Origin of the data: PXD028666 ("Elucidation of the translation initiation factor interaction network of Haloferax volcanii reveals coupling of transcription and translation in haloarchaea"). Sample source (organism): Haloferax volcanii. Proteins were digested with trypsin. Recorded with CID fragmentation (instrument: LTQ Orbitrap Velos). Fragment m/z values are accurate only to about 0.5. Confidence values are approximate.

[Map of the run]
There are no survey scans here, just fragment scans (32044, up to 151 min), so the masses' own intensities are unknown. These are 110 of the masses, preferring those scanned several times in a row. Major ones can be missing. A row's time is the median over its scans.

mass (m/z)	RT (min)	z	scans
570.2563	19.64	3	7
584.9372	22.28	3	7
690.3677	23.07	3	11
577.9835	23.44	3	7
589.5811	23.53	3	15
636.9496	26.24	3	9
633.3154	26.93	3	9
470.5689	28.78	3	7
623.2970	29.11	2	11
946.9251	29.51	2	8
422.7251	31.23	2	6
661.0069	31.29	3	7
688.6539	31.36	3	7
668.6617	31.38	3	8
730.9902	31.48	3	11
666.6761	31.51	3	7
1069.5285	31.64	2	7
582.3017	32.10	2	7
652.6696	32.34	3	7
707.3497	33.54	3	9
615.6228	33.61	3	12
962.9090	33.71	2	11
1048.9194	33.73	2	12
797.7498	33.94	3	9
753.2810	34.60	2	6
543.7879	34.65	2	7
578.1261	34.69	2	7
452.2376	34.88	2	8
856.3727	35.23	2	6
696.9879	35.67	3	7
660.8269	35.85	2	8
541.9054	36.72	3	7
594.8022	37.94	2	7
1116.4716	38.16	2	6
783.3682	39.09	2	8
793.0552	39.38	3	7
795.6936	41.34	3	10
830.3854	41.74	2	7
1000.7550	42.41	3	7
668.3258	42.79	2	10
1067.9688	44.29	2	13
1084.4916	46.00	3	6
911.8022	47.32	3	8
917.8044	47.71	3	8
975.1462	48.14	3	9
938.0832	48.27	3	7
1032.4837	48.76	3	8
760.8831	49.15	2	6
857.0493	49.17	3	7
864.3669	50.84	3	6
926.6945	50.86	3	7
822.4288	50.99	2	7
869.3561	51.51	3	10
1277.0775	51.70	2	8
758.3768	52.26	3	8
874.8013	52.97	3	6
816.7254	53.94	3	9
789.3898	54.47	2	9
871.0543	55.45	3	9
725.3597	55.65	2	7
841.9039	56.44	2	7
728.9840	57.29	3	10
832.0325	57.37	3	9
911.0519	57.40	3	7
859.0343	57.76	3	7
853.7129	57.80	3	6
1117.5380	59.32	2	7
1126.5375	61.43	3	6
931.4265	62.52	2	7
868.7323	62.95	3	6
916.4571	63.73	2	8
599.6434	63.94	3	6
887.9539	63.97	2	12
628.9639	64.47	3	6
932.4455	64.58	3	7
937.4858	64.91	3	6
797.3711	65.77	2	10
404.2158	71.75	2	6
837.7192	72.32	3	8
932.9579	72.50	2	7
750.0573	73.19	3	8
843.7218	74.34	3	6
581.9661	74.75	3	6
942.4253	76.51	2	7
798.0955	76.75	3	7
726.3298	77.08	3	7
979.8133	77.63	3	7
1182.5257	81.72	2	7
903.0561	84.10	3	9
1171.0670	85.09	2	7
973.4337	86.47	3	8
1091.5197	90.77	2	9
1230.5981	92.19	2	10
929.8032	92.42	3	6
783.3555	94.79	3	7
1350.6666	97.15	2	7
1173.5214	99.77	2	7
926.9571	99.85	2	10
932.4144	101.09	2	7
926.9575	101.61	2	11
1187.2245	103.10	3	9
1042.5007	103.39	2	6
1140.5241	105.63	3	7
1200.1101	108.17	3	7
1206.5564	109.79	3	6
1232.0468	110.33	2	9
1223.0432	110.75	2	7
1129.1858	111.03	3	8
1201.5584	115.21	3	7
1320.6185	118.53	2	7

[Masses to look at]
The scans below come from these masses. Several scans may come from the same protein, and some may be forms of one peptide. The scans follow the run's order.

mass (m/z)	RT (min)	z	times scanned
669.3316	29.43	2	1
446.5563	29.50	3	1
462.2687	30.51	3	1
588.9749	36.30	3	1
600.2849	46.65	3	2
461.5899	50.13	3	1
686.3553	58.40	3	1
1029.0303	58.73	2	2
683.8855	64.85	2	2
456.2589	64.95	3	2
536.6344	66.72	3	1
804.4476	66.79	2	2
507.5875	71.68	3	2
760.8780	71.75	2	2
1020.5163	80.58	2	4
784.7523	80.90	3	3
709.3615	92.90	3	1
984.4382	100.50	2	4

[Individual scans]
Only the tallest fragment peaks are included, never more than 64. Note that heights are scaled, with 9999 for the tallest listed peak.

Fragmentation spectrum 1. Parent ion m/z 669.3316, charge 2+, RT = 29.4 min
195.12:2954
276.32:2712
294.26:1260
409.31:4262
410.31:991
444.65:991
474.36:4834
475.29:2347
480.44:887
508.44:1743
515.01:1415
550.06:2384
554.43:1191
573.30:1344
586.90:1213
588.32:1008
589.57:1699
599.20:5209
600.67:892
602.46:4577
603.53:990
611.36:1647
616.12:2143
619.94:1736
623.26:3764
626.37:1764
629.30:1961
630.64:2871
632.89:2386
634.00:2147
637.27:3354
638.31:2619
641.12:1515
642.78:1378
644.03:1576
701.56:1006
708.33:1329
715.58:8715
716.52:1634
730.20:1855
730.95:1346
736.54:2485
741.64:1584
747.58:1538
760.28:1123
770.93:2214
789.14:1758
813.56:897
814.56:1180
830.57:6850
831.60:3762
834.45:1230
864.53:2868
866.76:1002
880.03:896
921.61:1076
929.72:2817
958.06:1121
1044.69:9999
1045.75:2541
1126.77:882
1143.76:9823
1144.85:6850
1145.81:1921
Peptide: GHVDVDLQGQNR
Estimated confidence: 0.99
Alternative assignments: none
From: ArNOG04375 family protein (HVO_0421, D4GRW2)
Peaks accounted for: 195.12: b2 | 276.32: b3-H2O | 294.26: b3 | 409.31: b4 | 410.31: b4 isotope | 474.36: y4 | 480.44: a5 | 508.44: b5 | 602.46: y5 | 603.53: y5 isotope | 641.12: y11^2+ | 715.58: y6 | 716.52: y6 isotope | 736.54: b7 | 813.56: y7-NH3 | 830.57: y7 | 831.60: y7 isotope | 864.53: b8 | 921.61: b9 | 929.72: y8 | 1044.69: y9 | 1045.75: y9 isotope | 1143.76: y10 | 1144.85: y10 isotope

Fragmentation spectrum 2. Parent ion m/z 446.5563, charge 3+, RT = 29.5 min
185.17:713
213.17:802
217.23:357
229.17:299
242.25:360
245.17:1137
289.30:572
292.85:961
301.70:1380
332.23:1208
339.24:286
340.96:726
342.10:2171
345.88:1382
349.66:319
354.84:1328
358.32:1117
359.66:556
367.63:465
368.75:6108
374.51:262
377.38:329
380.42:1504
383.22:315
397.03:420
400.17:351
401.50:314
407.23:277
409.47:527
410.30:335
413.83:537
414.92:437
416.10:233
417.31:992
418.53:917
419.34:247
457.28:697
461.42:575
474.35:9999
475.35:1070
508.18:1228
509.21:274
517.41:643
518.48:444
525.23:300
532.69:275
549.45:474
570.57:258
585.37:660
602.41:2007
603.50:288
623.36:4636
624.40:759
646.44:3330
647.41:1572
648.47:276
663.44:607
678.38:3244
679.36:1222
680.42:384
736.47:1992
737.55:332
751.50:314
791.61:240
The same neutral mass as scan 1, at another charge and at about the same time. The peaks in common include scan 1's b7, y4 and y5.
Peptide: GHVDVDLQGQNR
Estimated confidence: 0.99
Alternative assignments: none
From: ArNOG04375 family protein (HVO_0421, D4GRW2)
Peaks accounted for: 289.30: y2 | 301.70: y5^2+ | 358.32: y6^2+ | 368.75: b7^2+ | 417.31: y3 | 461.42: b9^2+ | 474.35: y4 | 475.35: y4 isotope | 585.37: y5-NH3 | 602.41: y5 | 603.50: y5 isotope | 623.36: b6 | 624.40: b6 isotope | 736.47: b7 | 737.55: b7 isotope

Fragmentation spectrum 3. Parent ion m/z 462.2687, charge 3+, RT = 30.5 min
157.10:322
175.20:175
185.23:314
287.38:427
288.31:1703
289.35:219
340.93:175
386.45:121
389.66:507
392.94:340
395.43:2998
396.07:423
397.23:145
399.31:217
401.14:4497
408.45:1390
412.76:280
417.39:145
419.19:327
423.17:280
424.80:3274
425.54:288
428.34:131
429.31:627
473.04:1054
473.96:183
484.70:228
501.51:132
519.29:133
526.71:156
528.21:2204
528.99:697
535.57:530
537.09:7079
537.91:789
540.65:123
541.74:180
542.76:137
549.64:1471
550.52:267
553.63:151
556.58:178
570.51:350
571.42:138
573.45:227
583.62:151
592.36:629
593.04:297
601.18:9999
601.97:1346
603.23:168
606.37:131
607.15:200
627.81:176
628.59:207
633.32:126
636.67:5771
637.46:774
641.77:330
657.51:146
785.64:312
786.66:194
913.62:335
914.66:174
Peptide: LAKQEIEREIR
Estimated confidence: 0.99
Alternative assignments: none
From: ArNOG04375 family protein (HVO_0421, D4GRW2)
Peaks accounted for: 185.23: b2 | 287.38: y4^2+ | 288.31: y2 | 401.14: y9^3+ | 408.45: y6^2+ | 424.80: y10^3+ | 473.04: y7^2+ | 484.70: b8^2+ | 528.21: y8-H2O^2+ or y8-NH3^2+ | 537.09: y8^2+ | 549.64: b9^2+ | 570.51: b5 | 571.42: b5 isotope | 573.45: y4 | 601.18: y9^2+ | 636.67: y10^2+

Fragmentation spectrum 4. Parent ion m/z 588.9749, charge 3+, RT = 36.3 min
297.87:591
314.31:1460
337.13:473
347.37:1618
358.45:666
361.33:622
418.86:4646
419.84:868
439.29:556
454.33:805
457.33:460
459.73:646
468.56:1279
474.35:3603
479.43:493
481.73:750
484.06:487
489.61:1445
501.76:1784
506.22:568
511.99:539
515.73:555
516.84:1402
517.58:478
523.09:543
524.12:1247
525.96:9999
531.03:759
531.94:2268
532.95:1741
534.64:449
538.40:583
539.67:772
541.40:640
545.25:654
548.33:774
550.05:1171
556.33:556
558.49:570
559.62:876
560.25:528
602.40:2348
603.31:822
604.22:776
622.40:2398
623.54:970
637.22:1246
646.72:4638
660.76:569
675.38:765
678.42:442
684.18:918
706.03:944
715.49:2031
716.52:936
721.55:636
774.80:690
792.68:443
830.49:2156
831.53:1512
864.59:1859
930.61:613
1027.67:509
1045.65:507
Relative to scan 1, the neutral mass is about 427.25 Da heavier. Shared peaks include that scan's y4, y5, y6 and y7. Moved by the same mass: scan 1's b2 to 622.40 (b6 here), b3 to 721.55 (b7 here).
Peptide: SIARGHVDVDLQGQNR
Estimated confidence: 0.90
Alternative assignments: none
From: ArNOG04375 family protein (HVO_0421, D4GRW2)
Peaks accounted for: 361.33: b7^2+ | 418.86: b8^2+ | 468.56: b9^2+ | 474.35: y4 | 525.96: b10^2+ | 602.40: y5 | 603.31: y5 isotope | 622.40: b6 | 623.54: b6 isotope | 646.72: b12^2+ | 715.49: y6 | 716.52: y6 isotope | 721.55: b7 | 830.49: y7

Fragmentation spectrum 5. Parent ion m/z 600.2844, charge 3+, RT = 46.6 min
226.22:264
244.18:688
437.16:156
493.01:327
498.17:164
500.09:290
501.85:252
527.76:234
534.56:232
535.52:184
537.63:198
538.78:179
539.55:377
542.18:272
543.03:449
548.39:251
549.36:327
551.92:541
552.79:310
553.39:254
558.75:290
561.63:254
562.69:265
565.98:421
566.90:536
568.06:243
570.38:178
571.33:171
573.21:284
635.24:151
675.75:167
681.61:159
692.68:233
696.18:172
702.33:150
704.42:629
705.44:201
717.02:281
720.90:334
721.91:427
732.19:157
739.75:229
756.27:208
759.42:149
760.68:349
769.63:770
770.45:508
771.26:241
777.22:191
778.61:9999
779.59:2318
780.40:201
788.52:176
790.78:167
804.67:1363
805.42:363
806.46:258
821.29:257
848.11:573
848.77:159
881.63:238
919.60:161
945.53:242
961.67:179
Peptide: DMADVDRAAHSGTLDPK
Estimated confidence: 0.90
Alternative assignments: none
From: Probable tRNA pseudouridine synthase B (truB, A0A8T5C8I7)
Peaks accounted for: 244.18: y2 | 573.21: y5 | 720.90: b14^2+ | 778.61: b15^2+

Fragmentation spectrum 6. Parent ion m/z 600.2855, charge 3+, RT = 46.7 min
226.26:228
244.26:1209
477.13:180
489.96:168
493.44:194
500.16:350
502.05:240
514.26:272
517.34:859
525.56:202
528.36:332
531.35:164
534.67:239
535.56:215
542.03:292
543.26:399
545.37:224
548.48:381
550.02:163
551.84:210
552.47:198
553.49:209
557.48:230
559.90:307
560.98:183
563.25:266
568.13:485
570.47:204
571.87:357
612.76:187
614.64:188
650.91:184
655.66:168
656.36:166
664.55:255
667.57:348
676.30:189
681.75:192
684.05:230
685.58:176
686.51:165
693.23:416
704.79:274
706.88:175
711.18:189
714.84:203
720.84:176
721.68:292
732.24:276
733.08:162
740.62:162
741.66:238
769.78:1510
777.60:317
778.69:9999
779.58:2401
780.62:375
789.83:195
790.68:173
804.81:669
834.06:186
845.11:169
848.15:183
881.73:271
Peptide: DMADVDRAAHSGTLDPK
Estimated confidence: 0.80
Alternative assignments: another sequence or form - 0.20
From: Probable tRNA pseudouridine synthase B (truB, A0A8T5C8I7), if the peptide is right
Peaks accounted for: 244.26: y2 | 514.26: b5-H2O | 684.05: y13^2+ | 769.78: b15-H2O^2+ or b15-NH3^2+ | 778.69: b15^2+

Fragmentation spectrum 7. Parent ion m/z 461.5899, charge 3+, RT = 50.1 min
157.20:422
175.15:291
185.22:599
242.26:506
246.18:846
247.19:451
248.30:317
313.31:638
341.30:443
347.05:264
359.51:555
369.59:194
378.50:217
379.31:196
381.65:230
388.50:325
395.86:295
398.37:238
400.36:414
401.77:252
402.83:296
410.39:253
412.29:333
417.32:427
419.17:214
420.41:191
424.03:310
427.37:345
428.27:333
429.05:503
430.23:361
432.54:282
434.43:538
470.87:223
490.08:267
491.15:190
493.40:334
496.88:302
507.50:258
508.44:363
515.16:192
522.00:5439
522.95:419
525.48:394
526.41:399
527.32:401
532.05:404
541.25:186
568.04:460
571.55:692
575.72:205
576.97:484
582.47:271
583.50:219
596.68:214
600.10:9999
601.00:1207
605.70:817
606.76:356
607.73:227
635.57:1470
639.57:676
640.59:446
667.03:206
Peptide: LAGVGM[Oxidation]VGVVHATR
Estimated confidence: 0.99
Alternative assignments: none
From: ArNOG04375 family protein (HVO_0421, D4GRW2)
Peaks accounted for: 175.15: y1 | 185.22: b2 | 242.26: b3 | 341.30: b4 | 398.37: b5 | 522.00: y10^2+ | 600.10: y12^2+ | 635.57: y13^2+

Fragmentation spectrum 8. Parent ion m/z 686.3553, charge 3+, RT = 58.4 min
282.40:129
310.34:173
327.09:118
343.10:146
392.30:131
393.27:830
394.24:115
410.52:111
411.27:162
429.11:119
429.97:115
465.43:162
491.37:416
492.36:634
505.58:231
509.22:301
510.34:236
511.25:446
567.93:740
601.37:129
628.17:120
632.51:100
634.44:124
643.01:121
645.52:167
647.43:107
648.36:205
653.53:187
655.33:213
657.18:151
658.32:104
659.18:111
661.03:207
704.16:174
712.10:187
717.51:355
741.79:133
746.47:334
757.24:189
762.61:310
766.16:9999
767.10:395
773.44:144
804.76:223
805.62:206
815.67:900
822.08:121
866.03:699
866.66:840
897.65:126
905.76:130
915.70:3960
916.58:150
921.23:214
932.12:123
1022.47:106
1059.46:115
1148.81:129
Peptide: QVVTVPLGEGGEEKESGVSR
Estimated confidence: 0.99
Alternative assignments: none
From: ArNOG04375 family protein (HVO_0421, D4GRW2)
Peaks accounted for: 509.22: b5-H2O | 567.93: y11^2+ | 648.36: b13^2+ | 661.03: y13^2+ | 717.51: y14^2+ | 762.61: y7 | 766.16: y15^2+ | 815.67: y16^2+ | 866.03: y17^2+ | 915.70: y18^2+

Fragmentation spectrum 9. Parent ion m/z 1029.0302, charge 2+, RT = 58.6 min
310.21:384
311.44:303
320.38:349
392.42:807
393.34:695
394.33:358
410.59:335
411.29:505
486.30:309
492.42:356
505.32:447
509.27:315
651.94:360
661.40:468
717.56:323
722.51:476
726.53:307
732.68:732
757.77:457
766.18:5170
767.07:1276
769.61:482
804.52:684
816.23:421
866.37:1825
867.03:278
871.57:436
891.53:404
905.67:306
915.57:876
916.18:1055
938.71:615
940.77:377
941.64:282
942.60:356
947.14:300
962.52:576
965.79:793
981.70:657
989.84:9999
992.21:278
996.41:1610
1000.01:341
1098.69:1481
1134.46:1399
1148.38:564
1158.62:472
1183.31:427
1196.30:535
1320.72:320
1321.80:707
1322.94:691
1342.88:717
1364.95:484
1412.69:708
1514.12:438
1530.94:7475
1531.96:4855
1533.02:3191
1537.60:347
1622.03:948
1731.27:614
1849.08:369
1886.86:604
Same neutral mass as scan 8, in a different charge state and at about the same time. Recurring here: that scan's y14^2+, y15^2+, y17^2+ and y18^2+.
Peptide: QVVTVPLGEGGEEKESGVSR
Estimated confidence: 0.90
Alternative assignments: none
From: ArNOG04375 family protein (HVO_0421, D4GRW2)
Peaks accounted for: 310.21: b3-NH3 | 410.59: b4-H2O | 411.29: b4-NH3 | 505.32: y5 | 717.56: y14^2+ | 766.18: y15^2+ | 866.37: y17^2+ | 891.53: y8 | 905.67: b9-H2O | 915.57: y18^2+ | 1134.46: y11 | 1320.72: y13 | 1530.94: y15 | 1531.96: y15 isotope | 1622.03: b16-H2O

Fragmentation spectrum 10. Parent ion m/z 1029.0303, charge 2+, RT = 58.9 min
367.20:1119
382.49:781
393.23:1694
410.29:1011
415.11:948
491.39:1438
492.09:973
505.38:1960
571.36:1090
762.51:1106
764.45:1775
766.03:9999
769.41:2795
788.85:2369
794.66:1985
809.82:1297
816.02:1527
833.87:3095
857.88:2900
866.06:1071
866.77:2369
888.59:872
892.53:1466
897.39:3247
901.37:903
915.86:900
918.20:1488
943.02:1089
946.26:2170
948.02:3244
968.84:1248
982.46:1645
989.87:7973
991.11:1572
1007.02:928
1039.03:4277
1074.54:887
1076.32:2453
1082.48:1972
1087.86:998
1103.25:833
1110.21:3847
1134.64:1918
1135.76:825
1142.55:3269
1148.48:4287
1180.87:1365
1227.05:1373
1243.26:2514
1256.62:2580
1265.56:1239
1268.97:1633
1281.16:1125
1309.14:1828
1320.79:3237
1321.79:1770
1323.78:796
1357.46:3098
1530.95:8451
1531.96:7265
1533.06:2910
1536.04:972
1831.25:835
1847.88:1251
Same precursor as scan 9 and at about the same time. The peaks in common include scan 9's y5, y11, y13, y15, y15^2+, y17^2+ and y18^2+.
Peptide: QVVTVPLGEGGEEKESGVSR
Estimated confidence: 0.90
Alternative assignments: none
From: ArNOG04375 family protein (HVO_0421, D4GRW2)
Peaks accounted for: 410.29: b4-H2O | 505.38: y5 | 762.51: y7 | 766.03: y15^2+ | 794.66: b8 | 866.06: y17^2+ | 915.86: y18^2+ | 1134.64: y11 | 1135.76: y11 isotope | 1320.79: y13 | 1321.79: y13 isotope | 1530.95: y15 | 1531.96: y15 isotope | 1536.04: b15-NH3

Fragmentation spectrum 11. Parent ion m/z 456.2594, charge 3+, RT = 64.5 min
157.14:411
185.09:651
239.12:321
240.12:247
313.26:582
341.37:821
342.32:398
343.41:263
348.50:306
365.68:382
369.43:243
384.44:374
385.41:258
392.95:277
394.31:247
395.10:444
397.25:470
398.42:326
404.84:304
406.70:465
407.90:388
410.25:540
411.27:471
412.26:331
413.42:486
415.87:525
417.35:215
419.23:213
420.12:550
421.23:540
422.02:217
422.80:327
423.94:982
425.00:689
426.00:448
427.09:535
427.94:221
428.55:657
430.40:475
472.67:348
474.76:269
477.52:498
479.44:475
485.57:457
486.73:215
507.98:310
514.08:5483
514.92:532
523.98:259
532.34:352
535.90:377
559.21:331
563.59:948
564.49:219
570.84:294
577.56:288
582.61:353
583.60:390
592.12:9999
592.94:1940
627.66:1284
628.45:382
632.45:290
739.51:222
Relative to scan 7, this peptide measures about 15.99 Da lighter. Recurring here: scan 7's b2 and b4. Shifted by that mass, divided by the ion's charge: that scan's y10^2+ to 514.08, y12^2+ to 592.12, y13^2+ to 627.66.
Peptide: LAGVGMVGVVHATR
Estimated confidence: 0.99
Alternative assignments: none
From: ArNOG04375 family protein (HVO_0421, D4GRW2)
Peaks accounted for: 185.09: b2 | 341.37: b4 | 514.08: y10^2+ | 563.59: y11^2+ | 592.12: y12^2+ | 627.66: y13^2+ | 739.51: y7

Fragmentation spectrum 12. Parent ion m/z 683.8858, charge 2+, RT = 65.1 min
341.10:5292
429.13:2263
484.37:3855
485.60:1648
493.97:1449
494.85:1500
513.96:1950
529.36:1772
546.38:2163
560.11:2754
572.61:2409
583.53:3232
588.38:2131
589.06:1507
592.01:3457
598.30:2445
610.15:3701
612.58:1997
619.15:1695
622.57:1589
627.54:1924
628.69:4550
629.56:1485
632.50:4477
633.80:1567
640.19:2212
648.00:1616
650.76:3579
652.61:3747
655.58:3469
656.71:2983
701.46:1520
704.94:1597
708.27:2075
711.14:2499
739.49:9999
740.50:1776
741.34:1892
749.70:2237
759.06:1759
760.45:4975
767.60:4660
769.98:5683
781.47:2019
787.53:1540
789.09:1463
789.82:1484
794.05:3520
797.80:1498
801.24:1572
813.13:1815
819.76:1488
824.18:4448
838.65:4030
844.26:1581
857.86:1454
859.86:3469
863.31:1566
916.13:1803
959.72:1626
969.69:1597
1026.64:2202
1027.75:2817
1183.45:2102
The same neutral mass as scan 11, in a different charge state. Recurring here: scan 11's b4, y7, y10^2+, y12^2+ and y13^2+.
Peptide: LAGVGMVGVVHATR
Estimated confidence: 0.99
Alternative assignments: none
From: ArNOG04375 family protein (HVO_0421, D4GRW2)
Peaks accounted for: 341.10: b4 | 484.37: y4 | 513.96: y10^2+ | 529.36: b6 | 583.53: y5 | 592.01: y12^2+ | 627.54: y13^2+ | 628.69: b7 | 629.56: b7 isotope | 739.49: y7 | 740.50: y7 isotope | 838.65: y8 | 969.69: y9 | 1026.64: y10

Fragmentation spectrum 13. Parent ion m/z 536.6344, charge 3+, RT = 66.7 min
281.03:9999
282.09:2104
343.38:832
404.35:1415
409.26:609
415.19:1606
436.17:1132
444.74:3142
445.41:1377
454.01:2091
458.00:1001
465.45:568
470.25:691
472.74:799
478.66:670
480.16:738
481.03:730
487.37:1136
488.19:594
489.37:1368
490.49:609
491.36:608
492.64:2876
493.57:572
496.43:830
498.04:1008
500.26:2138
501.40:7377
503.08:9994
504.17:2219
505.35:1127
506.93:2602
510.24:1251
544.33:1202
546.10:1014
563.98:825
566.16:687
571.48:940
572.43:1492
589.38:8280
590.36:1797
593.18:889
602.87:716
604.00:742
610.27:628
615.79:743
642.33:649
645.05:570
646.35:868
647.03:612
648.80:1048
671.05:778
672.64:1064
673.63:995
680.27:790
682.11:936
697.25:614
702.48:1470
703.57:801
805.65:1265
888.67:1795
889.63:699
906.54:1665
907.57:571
Peptide: ALSHLPSVTIANSAAR
Estimated confidence: 0.99
Alternative assignments: none
From: Probable tRNA pseudouridine synthase B (truB, A0A8T5C8I7)
Peaks accounted for: 404.35: y4 | 409.26: b4 | 444.74: b9-H2O^2+ | 454.01: b9^2+ | 501.40: b10-H2O^2+ or y5-NH3 | 546.10: b11^2+ | 589.38: y6 | 590.36: y6 isotope | 602.87: b12^2+ | 646.35: b13^2+ | 682.11: b14^2+ | 702.48: y7 | 703.57: y7 isotope | 805.65: b8 | 906.54: b9 | 907.57: b9 isotope

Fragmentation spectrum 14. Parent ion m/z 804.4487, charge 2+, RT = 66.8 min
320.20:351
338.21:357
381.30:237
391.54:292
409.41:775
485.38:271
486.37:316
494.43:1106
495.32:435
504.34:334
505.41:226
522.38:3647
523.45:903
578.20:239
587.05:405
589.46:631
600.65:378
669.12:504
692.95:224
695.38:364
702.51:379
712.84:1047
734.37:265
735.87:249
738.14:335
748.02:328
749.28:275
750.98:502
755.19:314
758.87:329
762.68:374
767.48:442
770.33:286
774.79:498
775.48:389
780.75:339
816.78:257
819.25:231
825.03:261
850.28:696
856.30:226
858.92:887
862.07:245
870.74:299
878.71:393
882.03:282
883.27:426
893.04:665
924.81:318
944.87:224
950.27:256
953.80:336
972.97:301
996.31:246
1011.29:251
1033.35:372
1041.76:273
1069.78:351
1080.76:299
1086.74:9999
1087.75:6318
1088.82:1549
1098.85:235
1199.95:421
The same neutral mass as scan 13, in a different charge state and at about the same time. The peaks in common include that scan's b4, y6 and y7.
Peptide: ALSHLPSVTIANSAAR
Estimated confidence: 0.90
Alternative assignments: none
From: Probable tRNA pseudouridine synthase B (truB, A0A8T5C8I7)
Peaks accounted for: 381.30: a4 | 409.41: b4 | 494.43: a5 | 504.34: b5-H2O | 522.38: b5 | 523.45: b5 isotope | 589.46: y6 | 702.51: y7 | 712.84: y14^2+ | 1069.78: y11-NH3 | 1086.74: y11 | 1087.75: y11 isotope

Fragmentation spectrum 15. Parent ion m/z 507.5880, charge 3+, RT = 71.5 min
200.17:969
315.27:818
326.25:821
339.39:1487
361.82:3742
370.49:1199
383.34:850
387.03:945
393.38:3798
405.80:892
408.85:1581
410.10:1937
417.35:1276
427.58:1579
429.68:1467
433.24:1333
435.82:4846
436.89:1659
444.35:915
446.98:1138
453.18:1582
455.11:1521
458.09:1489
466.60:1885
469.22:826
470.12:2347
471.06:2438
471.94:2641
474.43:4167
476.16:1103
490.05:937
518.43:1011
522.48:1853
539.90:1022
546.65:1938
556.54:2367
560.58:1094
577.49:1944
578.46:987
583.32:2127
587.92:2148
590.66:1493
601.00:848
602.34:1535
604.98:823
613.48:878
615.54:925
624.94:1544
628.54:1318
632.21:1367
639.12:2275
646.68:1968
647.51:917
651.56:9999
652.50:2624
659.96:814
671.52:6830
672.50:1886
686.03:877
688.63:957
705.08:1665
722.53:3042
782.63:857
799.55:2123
Peptide: HLLSAEAQDYFAR
Estimated confidence: 0.99
Alternative assignments: none
From: Iron ABC transporter substrate-binding protein (JK351_10040, A0A8T5CF08)
Peaks accounted for: 361.82: b7^2+ | 393.38: y3 | 435.82: y7^2+ | 474.43: b9-H2O^2+ | 522.48: b5 | 556.54: y4 | 651.56: b6 | 652.50: b6 isotope | 671.52: y5 | 672.50: y5 isotope | 722.53: b7 | 799.55: y6

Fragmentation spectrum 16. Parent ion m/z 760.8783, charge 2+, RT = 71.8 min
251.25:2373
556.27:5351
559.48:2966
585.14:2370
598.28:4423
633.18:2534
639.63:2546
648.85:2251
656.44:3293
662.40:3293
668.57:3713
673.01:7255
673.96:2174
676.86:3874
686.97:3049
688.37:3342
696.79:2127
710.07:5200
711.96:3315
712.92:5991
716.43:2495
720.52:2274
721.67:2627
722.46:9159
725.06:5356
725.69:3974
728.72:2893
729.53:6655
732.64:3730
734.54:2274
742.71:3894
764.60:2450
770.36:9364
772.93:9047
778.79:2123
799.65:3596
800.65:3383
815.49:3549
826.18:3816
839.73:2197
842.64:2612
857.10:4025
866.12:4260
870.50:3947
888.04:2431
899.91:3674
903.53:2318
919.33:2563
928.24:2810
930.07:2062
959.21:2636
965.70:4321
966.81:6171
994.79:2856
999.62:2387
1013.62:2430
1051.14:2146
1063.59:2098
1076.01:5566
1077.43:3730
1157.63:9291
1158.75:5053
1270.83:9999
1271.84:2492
Same neutral mass as scan 15, at another charge and at about the same time. The peaks in common include scan 15's b7, y4 and y6.
Peptide: HLLSAEAQDYFAR
Estimated confidence: 0.99
Alternative assignments: none
From: Iron ABC transporter substrate-binding protein (JK351_10040, A0A8T5CF08)
Peaks accounted for: 251.25: b2 | 556.27: y4 | 722.46: b7 | 799.65: y6 | 870.50: y7 | 965.70: b9 | 999.62: y8 | 1157.63: y10 | 1158.75: y10 isotope | 1270.83: y11 | 1271.84: y11 isotope

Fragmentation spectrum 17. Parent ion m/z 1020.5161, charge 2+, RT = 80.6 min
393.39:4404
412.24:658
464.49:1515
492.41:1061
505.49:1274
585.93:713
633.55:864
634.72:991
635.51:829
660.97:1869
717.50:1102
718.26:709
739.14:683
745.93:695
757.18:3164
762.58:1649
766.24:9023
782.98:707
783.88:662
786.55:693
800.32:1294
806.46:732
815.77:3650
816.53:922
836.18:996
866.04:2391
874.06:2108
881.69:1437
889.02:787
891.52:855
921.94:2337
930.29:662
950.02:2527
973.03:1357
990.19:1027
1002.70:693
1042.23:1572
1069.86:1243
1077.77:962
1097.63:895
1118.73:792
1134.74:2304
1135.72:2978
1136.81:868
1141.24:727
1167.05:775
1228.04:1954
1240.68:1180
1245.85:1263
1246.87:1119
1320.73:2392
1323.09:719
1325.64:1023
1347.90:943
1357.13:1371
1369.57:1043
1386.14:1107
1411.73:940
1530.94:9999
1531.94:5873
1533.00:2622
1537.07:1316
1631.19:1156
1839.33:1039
Against scan 8, this peptide measures about 17.03 Da lighter. Recurring here: scan 8's y7, y13^2+, y14^2+, y15^2+, y16^2+ and y17^2+.
Peptide: [Gln->pyro-Glu]-QVVTVPLGEGGEEKESGVSR
Estimated confidence: 0.99
Alternative assignments: none
From: ArNOG04375 family protein (HVO_0421, D4GRW2)
Peaks accounted for: 393.39: b4-H2O | 492.41: b5-H2O | 505.49: y5 | 660.97: y13^2+ | 717.50: y14^2+ | 757.18: y15-H2O^2+ | 762.58: y7 | 766.24: y15^2+ | 815.77: y16^2+ | 866.04: y17^2+ | 891.52: y8 | 1077.77: y10 | 1134.74: y11 | 1320.73: y13 | 1530.94: y15 | 1531.94: y15 isotope

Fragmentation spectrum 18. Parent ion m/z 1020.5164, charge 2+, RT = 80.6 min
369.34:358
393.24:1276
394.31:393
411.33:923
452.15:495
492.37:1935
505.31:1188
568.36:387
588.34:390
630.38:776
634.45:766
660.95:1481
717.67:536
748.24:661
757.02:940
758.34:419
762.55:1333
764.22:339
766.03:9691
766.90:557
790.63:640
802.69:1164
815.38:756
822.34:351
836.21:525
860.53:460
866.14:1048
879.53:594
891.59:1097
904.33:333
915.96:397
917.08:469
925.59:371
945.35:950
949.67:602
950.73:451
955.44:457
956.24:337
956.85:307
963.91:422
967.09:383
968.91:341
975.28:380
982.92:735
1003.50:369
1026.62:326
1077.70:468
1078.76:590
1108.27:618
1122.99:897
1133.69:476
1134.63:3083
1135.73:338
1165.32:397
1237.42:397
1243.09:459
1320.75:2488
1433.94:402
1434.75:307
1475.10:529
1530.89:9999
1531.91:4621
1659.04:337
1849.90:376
The same precursor as scan 17 and at about the same time. Shared peaks include scan 17's y10, y11, y13, y13^2+, y14^2+, y15, y15^2+ and y17^2+.
Peptide: [Gln->pyro-Glu]-QVVTVPLGEGGEEKESGVSR
Estimated confidence: 0.99
Alternative assignments: none
From: ArNOG04375 family protein (HVO_0421, D4GRW2)
Peaks accounted for: 393.24: b4-H2O | 411.33: b4 | 492.37: b5-H2O | 505.31: y5 | 634.45: y6 | 660.95: y13^2+ | 717.67: y14^2+ | 757.02: y15-H2O^2+ | 762.55: y7 | 766.03: y15^2+ | 866.14: y17^2+ | 891.59: y8 | 1077.70: y10 | 1134.63: y11 | 1135.73: y11 isotope | 1320.75: y13 | 1433.94: y14 | 1434.75: y14 isotope | 1530.89: y15 | 1531.91: y15 isotope

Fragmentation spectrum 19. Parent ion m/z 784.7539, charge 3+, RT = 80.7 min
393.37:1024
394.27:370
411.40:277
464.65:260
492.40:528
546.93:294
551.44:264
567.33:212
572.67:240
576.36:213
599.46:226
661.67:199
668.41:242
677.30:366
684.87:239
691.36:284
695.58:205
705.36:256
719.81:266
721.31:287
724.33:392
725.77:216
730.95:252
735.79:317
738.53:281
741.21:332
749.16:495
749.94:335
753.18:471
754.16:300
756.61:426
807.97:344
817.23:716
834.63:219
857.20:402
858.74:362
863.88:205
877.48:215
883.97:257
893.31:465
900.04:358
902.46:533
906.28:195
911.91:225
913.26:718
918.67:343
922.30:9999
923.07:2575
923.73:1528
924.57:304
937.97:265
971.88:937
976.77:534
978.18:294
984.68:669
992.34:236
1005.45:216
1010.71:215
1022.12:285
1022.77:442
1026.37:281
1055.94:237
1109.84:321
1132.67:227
Peptide: [Gln->pyro-Glu]-QVVTVPLGEGGEEKESGVSRLAK
Estimated confidence: 0.75
Alternative assignments: another sequence or form - 0.25
From: ArNOG04375 family protein (HVO_0421, D4GRW2), if the peptide is right
Peaks accounted for: 393.37: b4-H2O | 922.30: y18^2+ | 971.88: y19^2+

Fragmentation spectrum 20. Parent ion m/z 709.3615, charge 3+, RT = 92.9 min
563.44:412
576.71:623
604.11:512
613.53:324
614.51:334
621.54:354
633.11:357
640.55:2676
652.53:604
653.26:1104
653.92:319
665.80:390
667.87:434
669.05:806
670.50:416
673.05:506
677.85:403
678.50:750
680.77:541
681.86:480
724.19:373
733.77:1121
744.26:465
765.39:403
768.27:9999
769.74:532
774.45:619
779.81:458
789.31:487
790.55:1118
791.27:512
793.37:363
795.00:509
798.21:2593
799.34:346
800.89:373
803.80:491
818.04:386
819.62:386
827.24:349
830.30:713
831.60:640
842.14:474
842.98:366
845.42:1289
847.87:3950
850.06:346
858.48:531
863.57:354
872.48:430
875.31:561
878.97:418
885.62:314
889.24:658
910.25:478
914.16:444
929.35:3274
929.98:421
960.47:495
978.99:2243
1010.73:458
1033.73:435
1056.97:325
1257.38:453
Peptide: AVVYVEEDDISYVIGKGGGR
Estimated confidence: 0.90
Alternative assignments: none
From: ArNOG04375 family protein (HVO_0421, D4GRW2)
Peaks accounted for: 669.05: y13^2+ | 733.77: y14^2+ | 790.55: b7 | 798.21: y15^2+ or b14^2+ | 847.87: y16^2+ | 929.35: y17^2+ | 978.99: y18^2+

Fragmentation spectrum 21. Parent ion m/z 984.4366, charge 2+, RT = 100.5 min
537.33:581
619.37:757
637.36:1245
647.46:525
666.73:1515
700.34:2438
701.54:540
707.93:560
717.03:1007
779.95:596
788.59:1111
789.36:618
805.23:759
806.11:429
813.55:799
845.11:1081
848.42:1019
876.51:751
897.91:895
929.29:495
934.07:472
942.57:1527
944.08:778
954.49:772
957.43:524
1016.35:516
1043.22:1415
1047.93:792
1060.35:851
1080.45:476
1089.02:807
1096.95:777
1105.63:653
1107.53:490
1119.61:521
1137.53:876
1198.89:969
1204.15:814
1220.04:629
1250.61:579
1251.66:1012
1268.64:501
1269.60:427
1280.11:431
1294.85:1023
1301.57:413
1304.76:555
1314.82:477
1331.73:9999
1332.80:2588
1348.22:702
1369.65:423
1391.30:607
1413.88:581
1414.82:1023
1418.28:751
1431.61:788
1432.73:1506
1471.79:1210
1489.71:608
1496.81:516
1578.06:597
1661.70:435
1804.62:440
Peptide: DFESGTPEYEIYTFNR
Estimated confidence: 0.99
Alternative assignments: none
From: ArNOG04375 family protein (HVO_0421, D4GRW2)
Peaks accounted for: 537.33: y4 | 619.37: b6-H2O | 637.36: b6 | 666.73: y10^2+ | 700.34: y5 | 701.54: y5 isotope | 717.03: y11^2+ | 813.55: y6 | 942.57: y7 | 1105.63: y8 | 1137.53: b10-H2O | 1250.61: b11-H2O | 1268.64: b11 | 1269.60: b11 isotope | 1331.73: y10 | 1332.80: y10 isotope | 1414.82: y11-H2O | 1431.61: b12 | 1432.73: y11 | 1471.79: y12-H2O | 1489.71: y12 | 1661.70: b14-H2O

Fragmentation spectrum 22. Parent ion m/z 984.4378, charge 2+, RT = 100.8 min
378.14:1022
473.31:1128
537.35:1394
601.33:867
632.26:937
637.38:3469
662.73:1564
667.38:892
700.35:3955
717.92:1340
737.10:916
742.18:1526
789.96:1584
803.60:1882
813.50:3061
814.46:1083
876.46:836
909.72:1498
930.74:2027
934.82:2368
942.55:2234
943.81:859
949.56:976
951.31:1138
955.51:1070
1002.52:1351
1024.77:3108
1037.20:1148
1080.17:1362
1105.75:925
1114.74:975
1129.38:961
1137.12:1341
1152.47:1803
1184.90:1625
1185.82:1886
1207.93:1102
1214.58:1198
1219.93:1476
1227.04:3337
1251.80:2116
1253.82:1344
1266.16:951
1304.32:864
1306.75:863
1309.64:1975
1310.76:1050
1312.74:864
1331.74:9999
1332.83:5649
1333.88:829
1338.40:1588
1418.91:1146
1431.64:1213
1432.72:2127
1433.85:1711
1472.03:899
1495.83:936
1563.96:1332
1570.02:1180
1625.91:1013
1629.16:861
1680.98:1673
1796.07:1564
The same precursor as scan 21 and at about the same time. Recurring here: that scan's b6, b12, y4, y5, y6, y7, y10 and y11.
Peptide: DFESGTPEYEIYTFNR
Estimated confidence: 0.90
Alternative assignments: none
From: ArNOG04375 family protein (HVO_0421, D4GRW2)
Peaks accounted for: 537.35: y4 | 637.38: b6 | 700.35: y5 | 813.50: y6 | 814.46: y6 isotope | 942.55: y7 | 1331.74: y10 | 1332.83: y10 isotope | 1431.64: b12 | 1432.72: y11 | 1433.85: y11 isotope

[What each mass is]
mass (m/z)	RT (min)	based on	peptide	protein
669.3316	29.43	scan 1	GHVDVDLQGQNR	ArNOG04375 family protein (D4GRW2)
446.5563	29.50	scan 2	GHVDVDLQGQNR	ArNOG04375 family protein (D4GRW2)
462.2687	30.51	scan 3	LAKQEIEREIR	ArNOG04375 family protein (D4GRW2)
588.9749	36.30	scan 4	SIARGHVDVDLQGQNR	ArNOG04375 family protein (D4GRW2)
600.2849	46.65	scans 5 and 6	DMADVDRAAHSGTLDPK	truB
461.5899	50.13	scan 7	LAGVGM[Oxidation]VGVVHATR	ArNOG04375 family protein (D4GRW2)
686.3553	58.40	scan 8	QVVTVPLGEGGEEKESGVSR	ArNOG04375 family protein (D4GRW2)
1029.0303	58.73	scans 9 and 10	QVVTVPLGEGGEEKESGVSR	ArNOG04375 family protein (D4GRW2)
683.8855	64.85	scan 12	LAGVGMVGVVHATR	ArNOG04375 family protein (D4GRW2)
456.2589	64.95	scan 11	LAGVGMVGVVHATR	ArNOG04375 family protein (D4GRW2)
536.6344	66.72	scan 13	ALSHLPSVTIANSAAR	truB
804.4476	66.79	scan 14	ALSHLPSVTIANSAAR	truB
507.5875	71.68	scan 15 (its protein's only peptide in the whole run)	HLLSAEAQDYFAR	Iron ABC transporter substrate-binding protein (A0A8T5CF08) (rests on one peptide)
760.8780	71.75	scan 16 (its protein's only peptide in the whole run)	HLLSAEAQDYFAR	Iron ABC transporter substrate-binding protein (A0A8T5CF08) (rests on one peptide)
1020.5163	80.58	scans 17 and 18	[Gln->pyro-Glu]-QVVTVPLGEGGEEKESGVSR	ArNOG04375 family protein (D4GRW2)
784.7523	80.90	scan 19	[Gln->pyro-Glu]-QVVTVPLGEGGEEKESGVSRLAK (uncertain)	ArNOG04375 family protein (D4GRW2), if the peptide is right
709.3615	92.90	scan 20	AVVYVEEDDISYVIGKGGGR	ArNOG04375 family protein (D4GRW2)
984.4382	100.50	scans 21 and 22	DFESGTPEYEIYTFNR	ArNOG04375 family protein (D4GRW2)

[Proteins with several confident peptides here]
- Scans 1, 2, 3, 4, 7, 8, 9, 10, 11, 12, 17, 18, 20, 21 and 22: 7 peptides of ArNOG04375 family protein (HVO_0421, D4GRW2). These scans cover residues 350-363 and 425-507 of its 626 residues. Scan 19 may belong here too.
- Scans 5, 13 and 14: 2 peptides of Probable tRNA pseudouridine synthase B (truB, A0A8T5C8I7). These scans cover residues 39-55 and 214-229 of its 289 residues. Scan 6 may belong here too.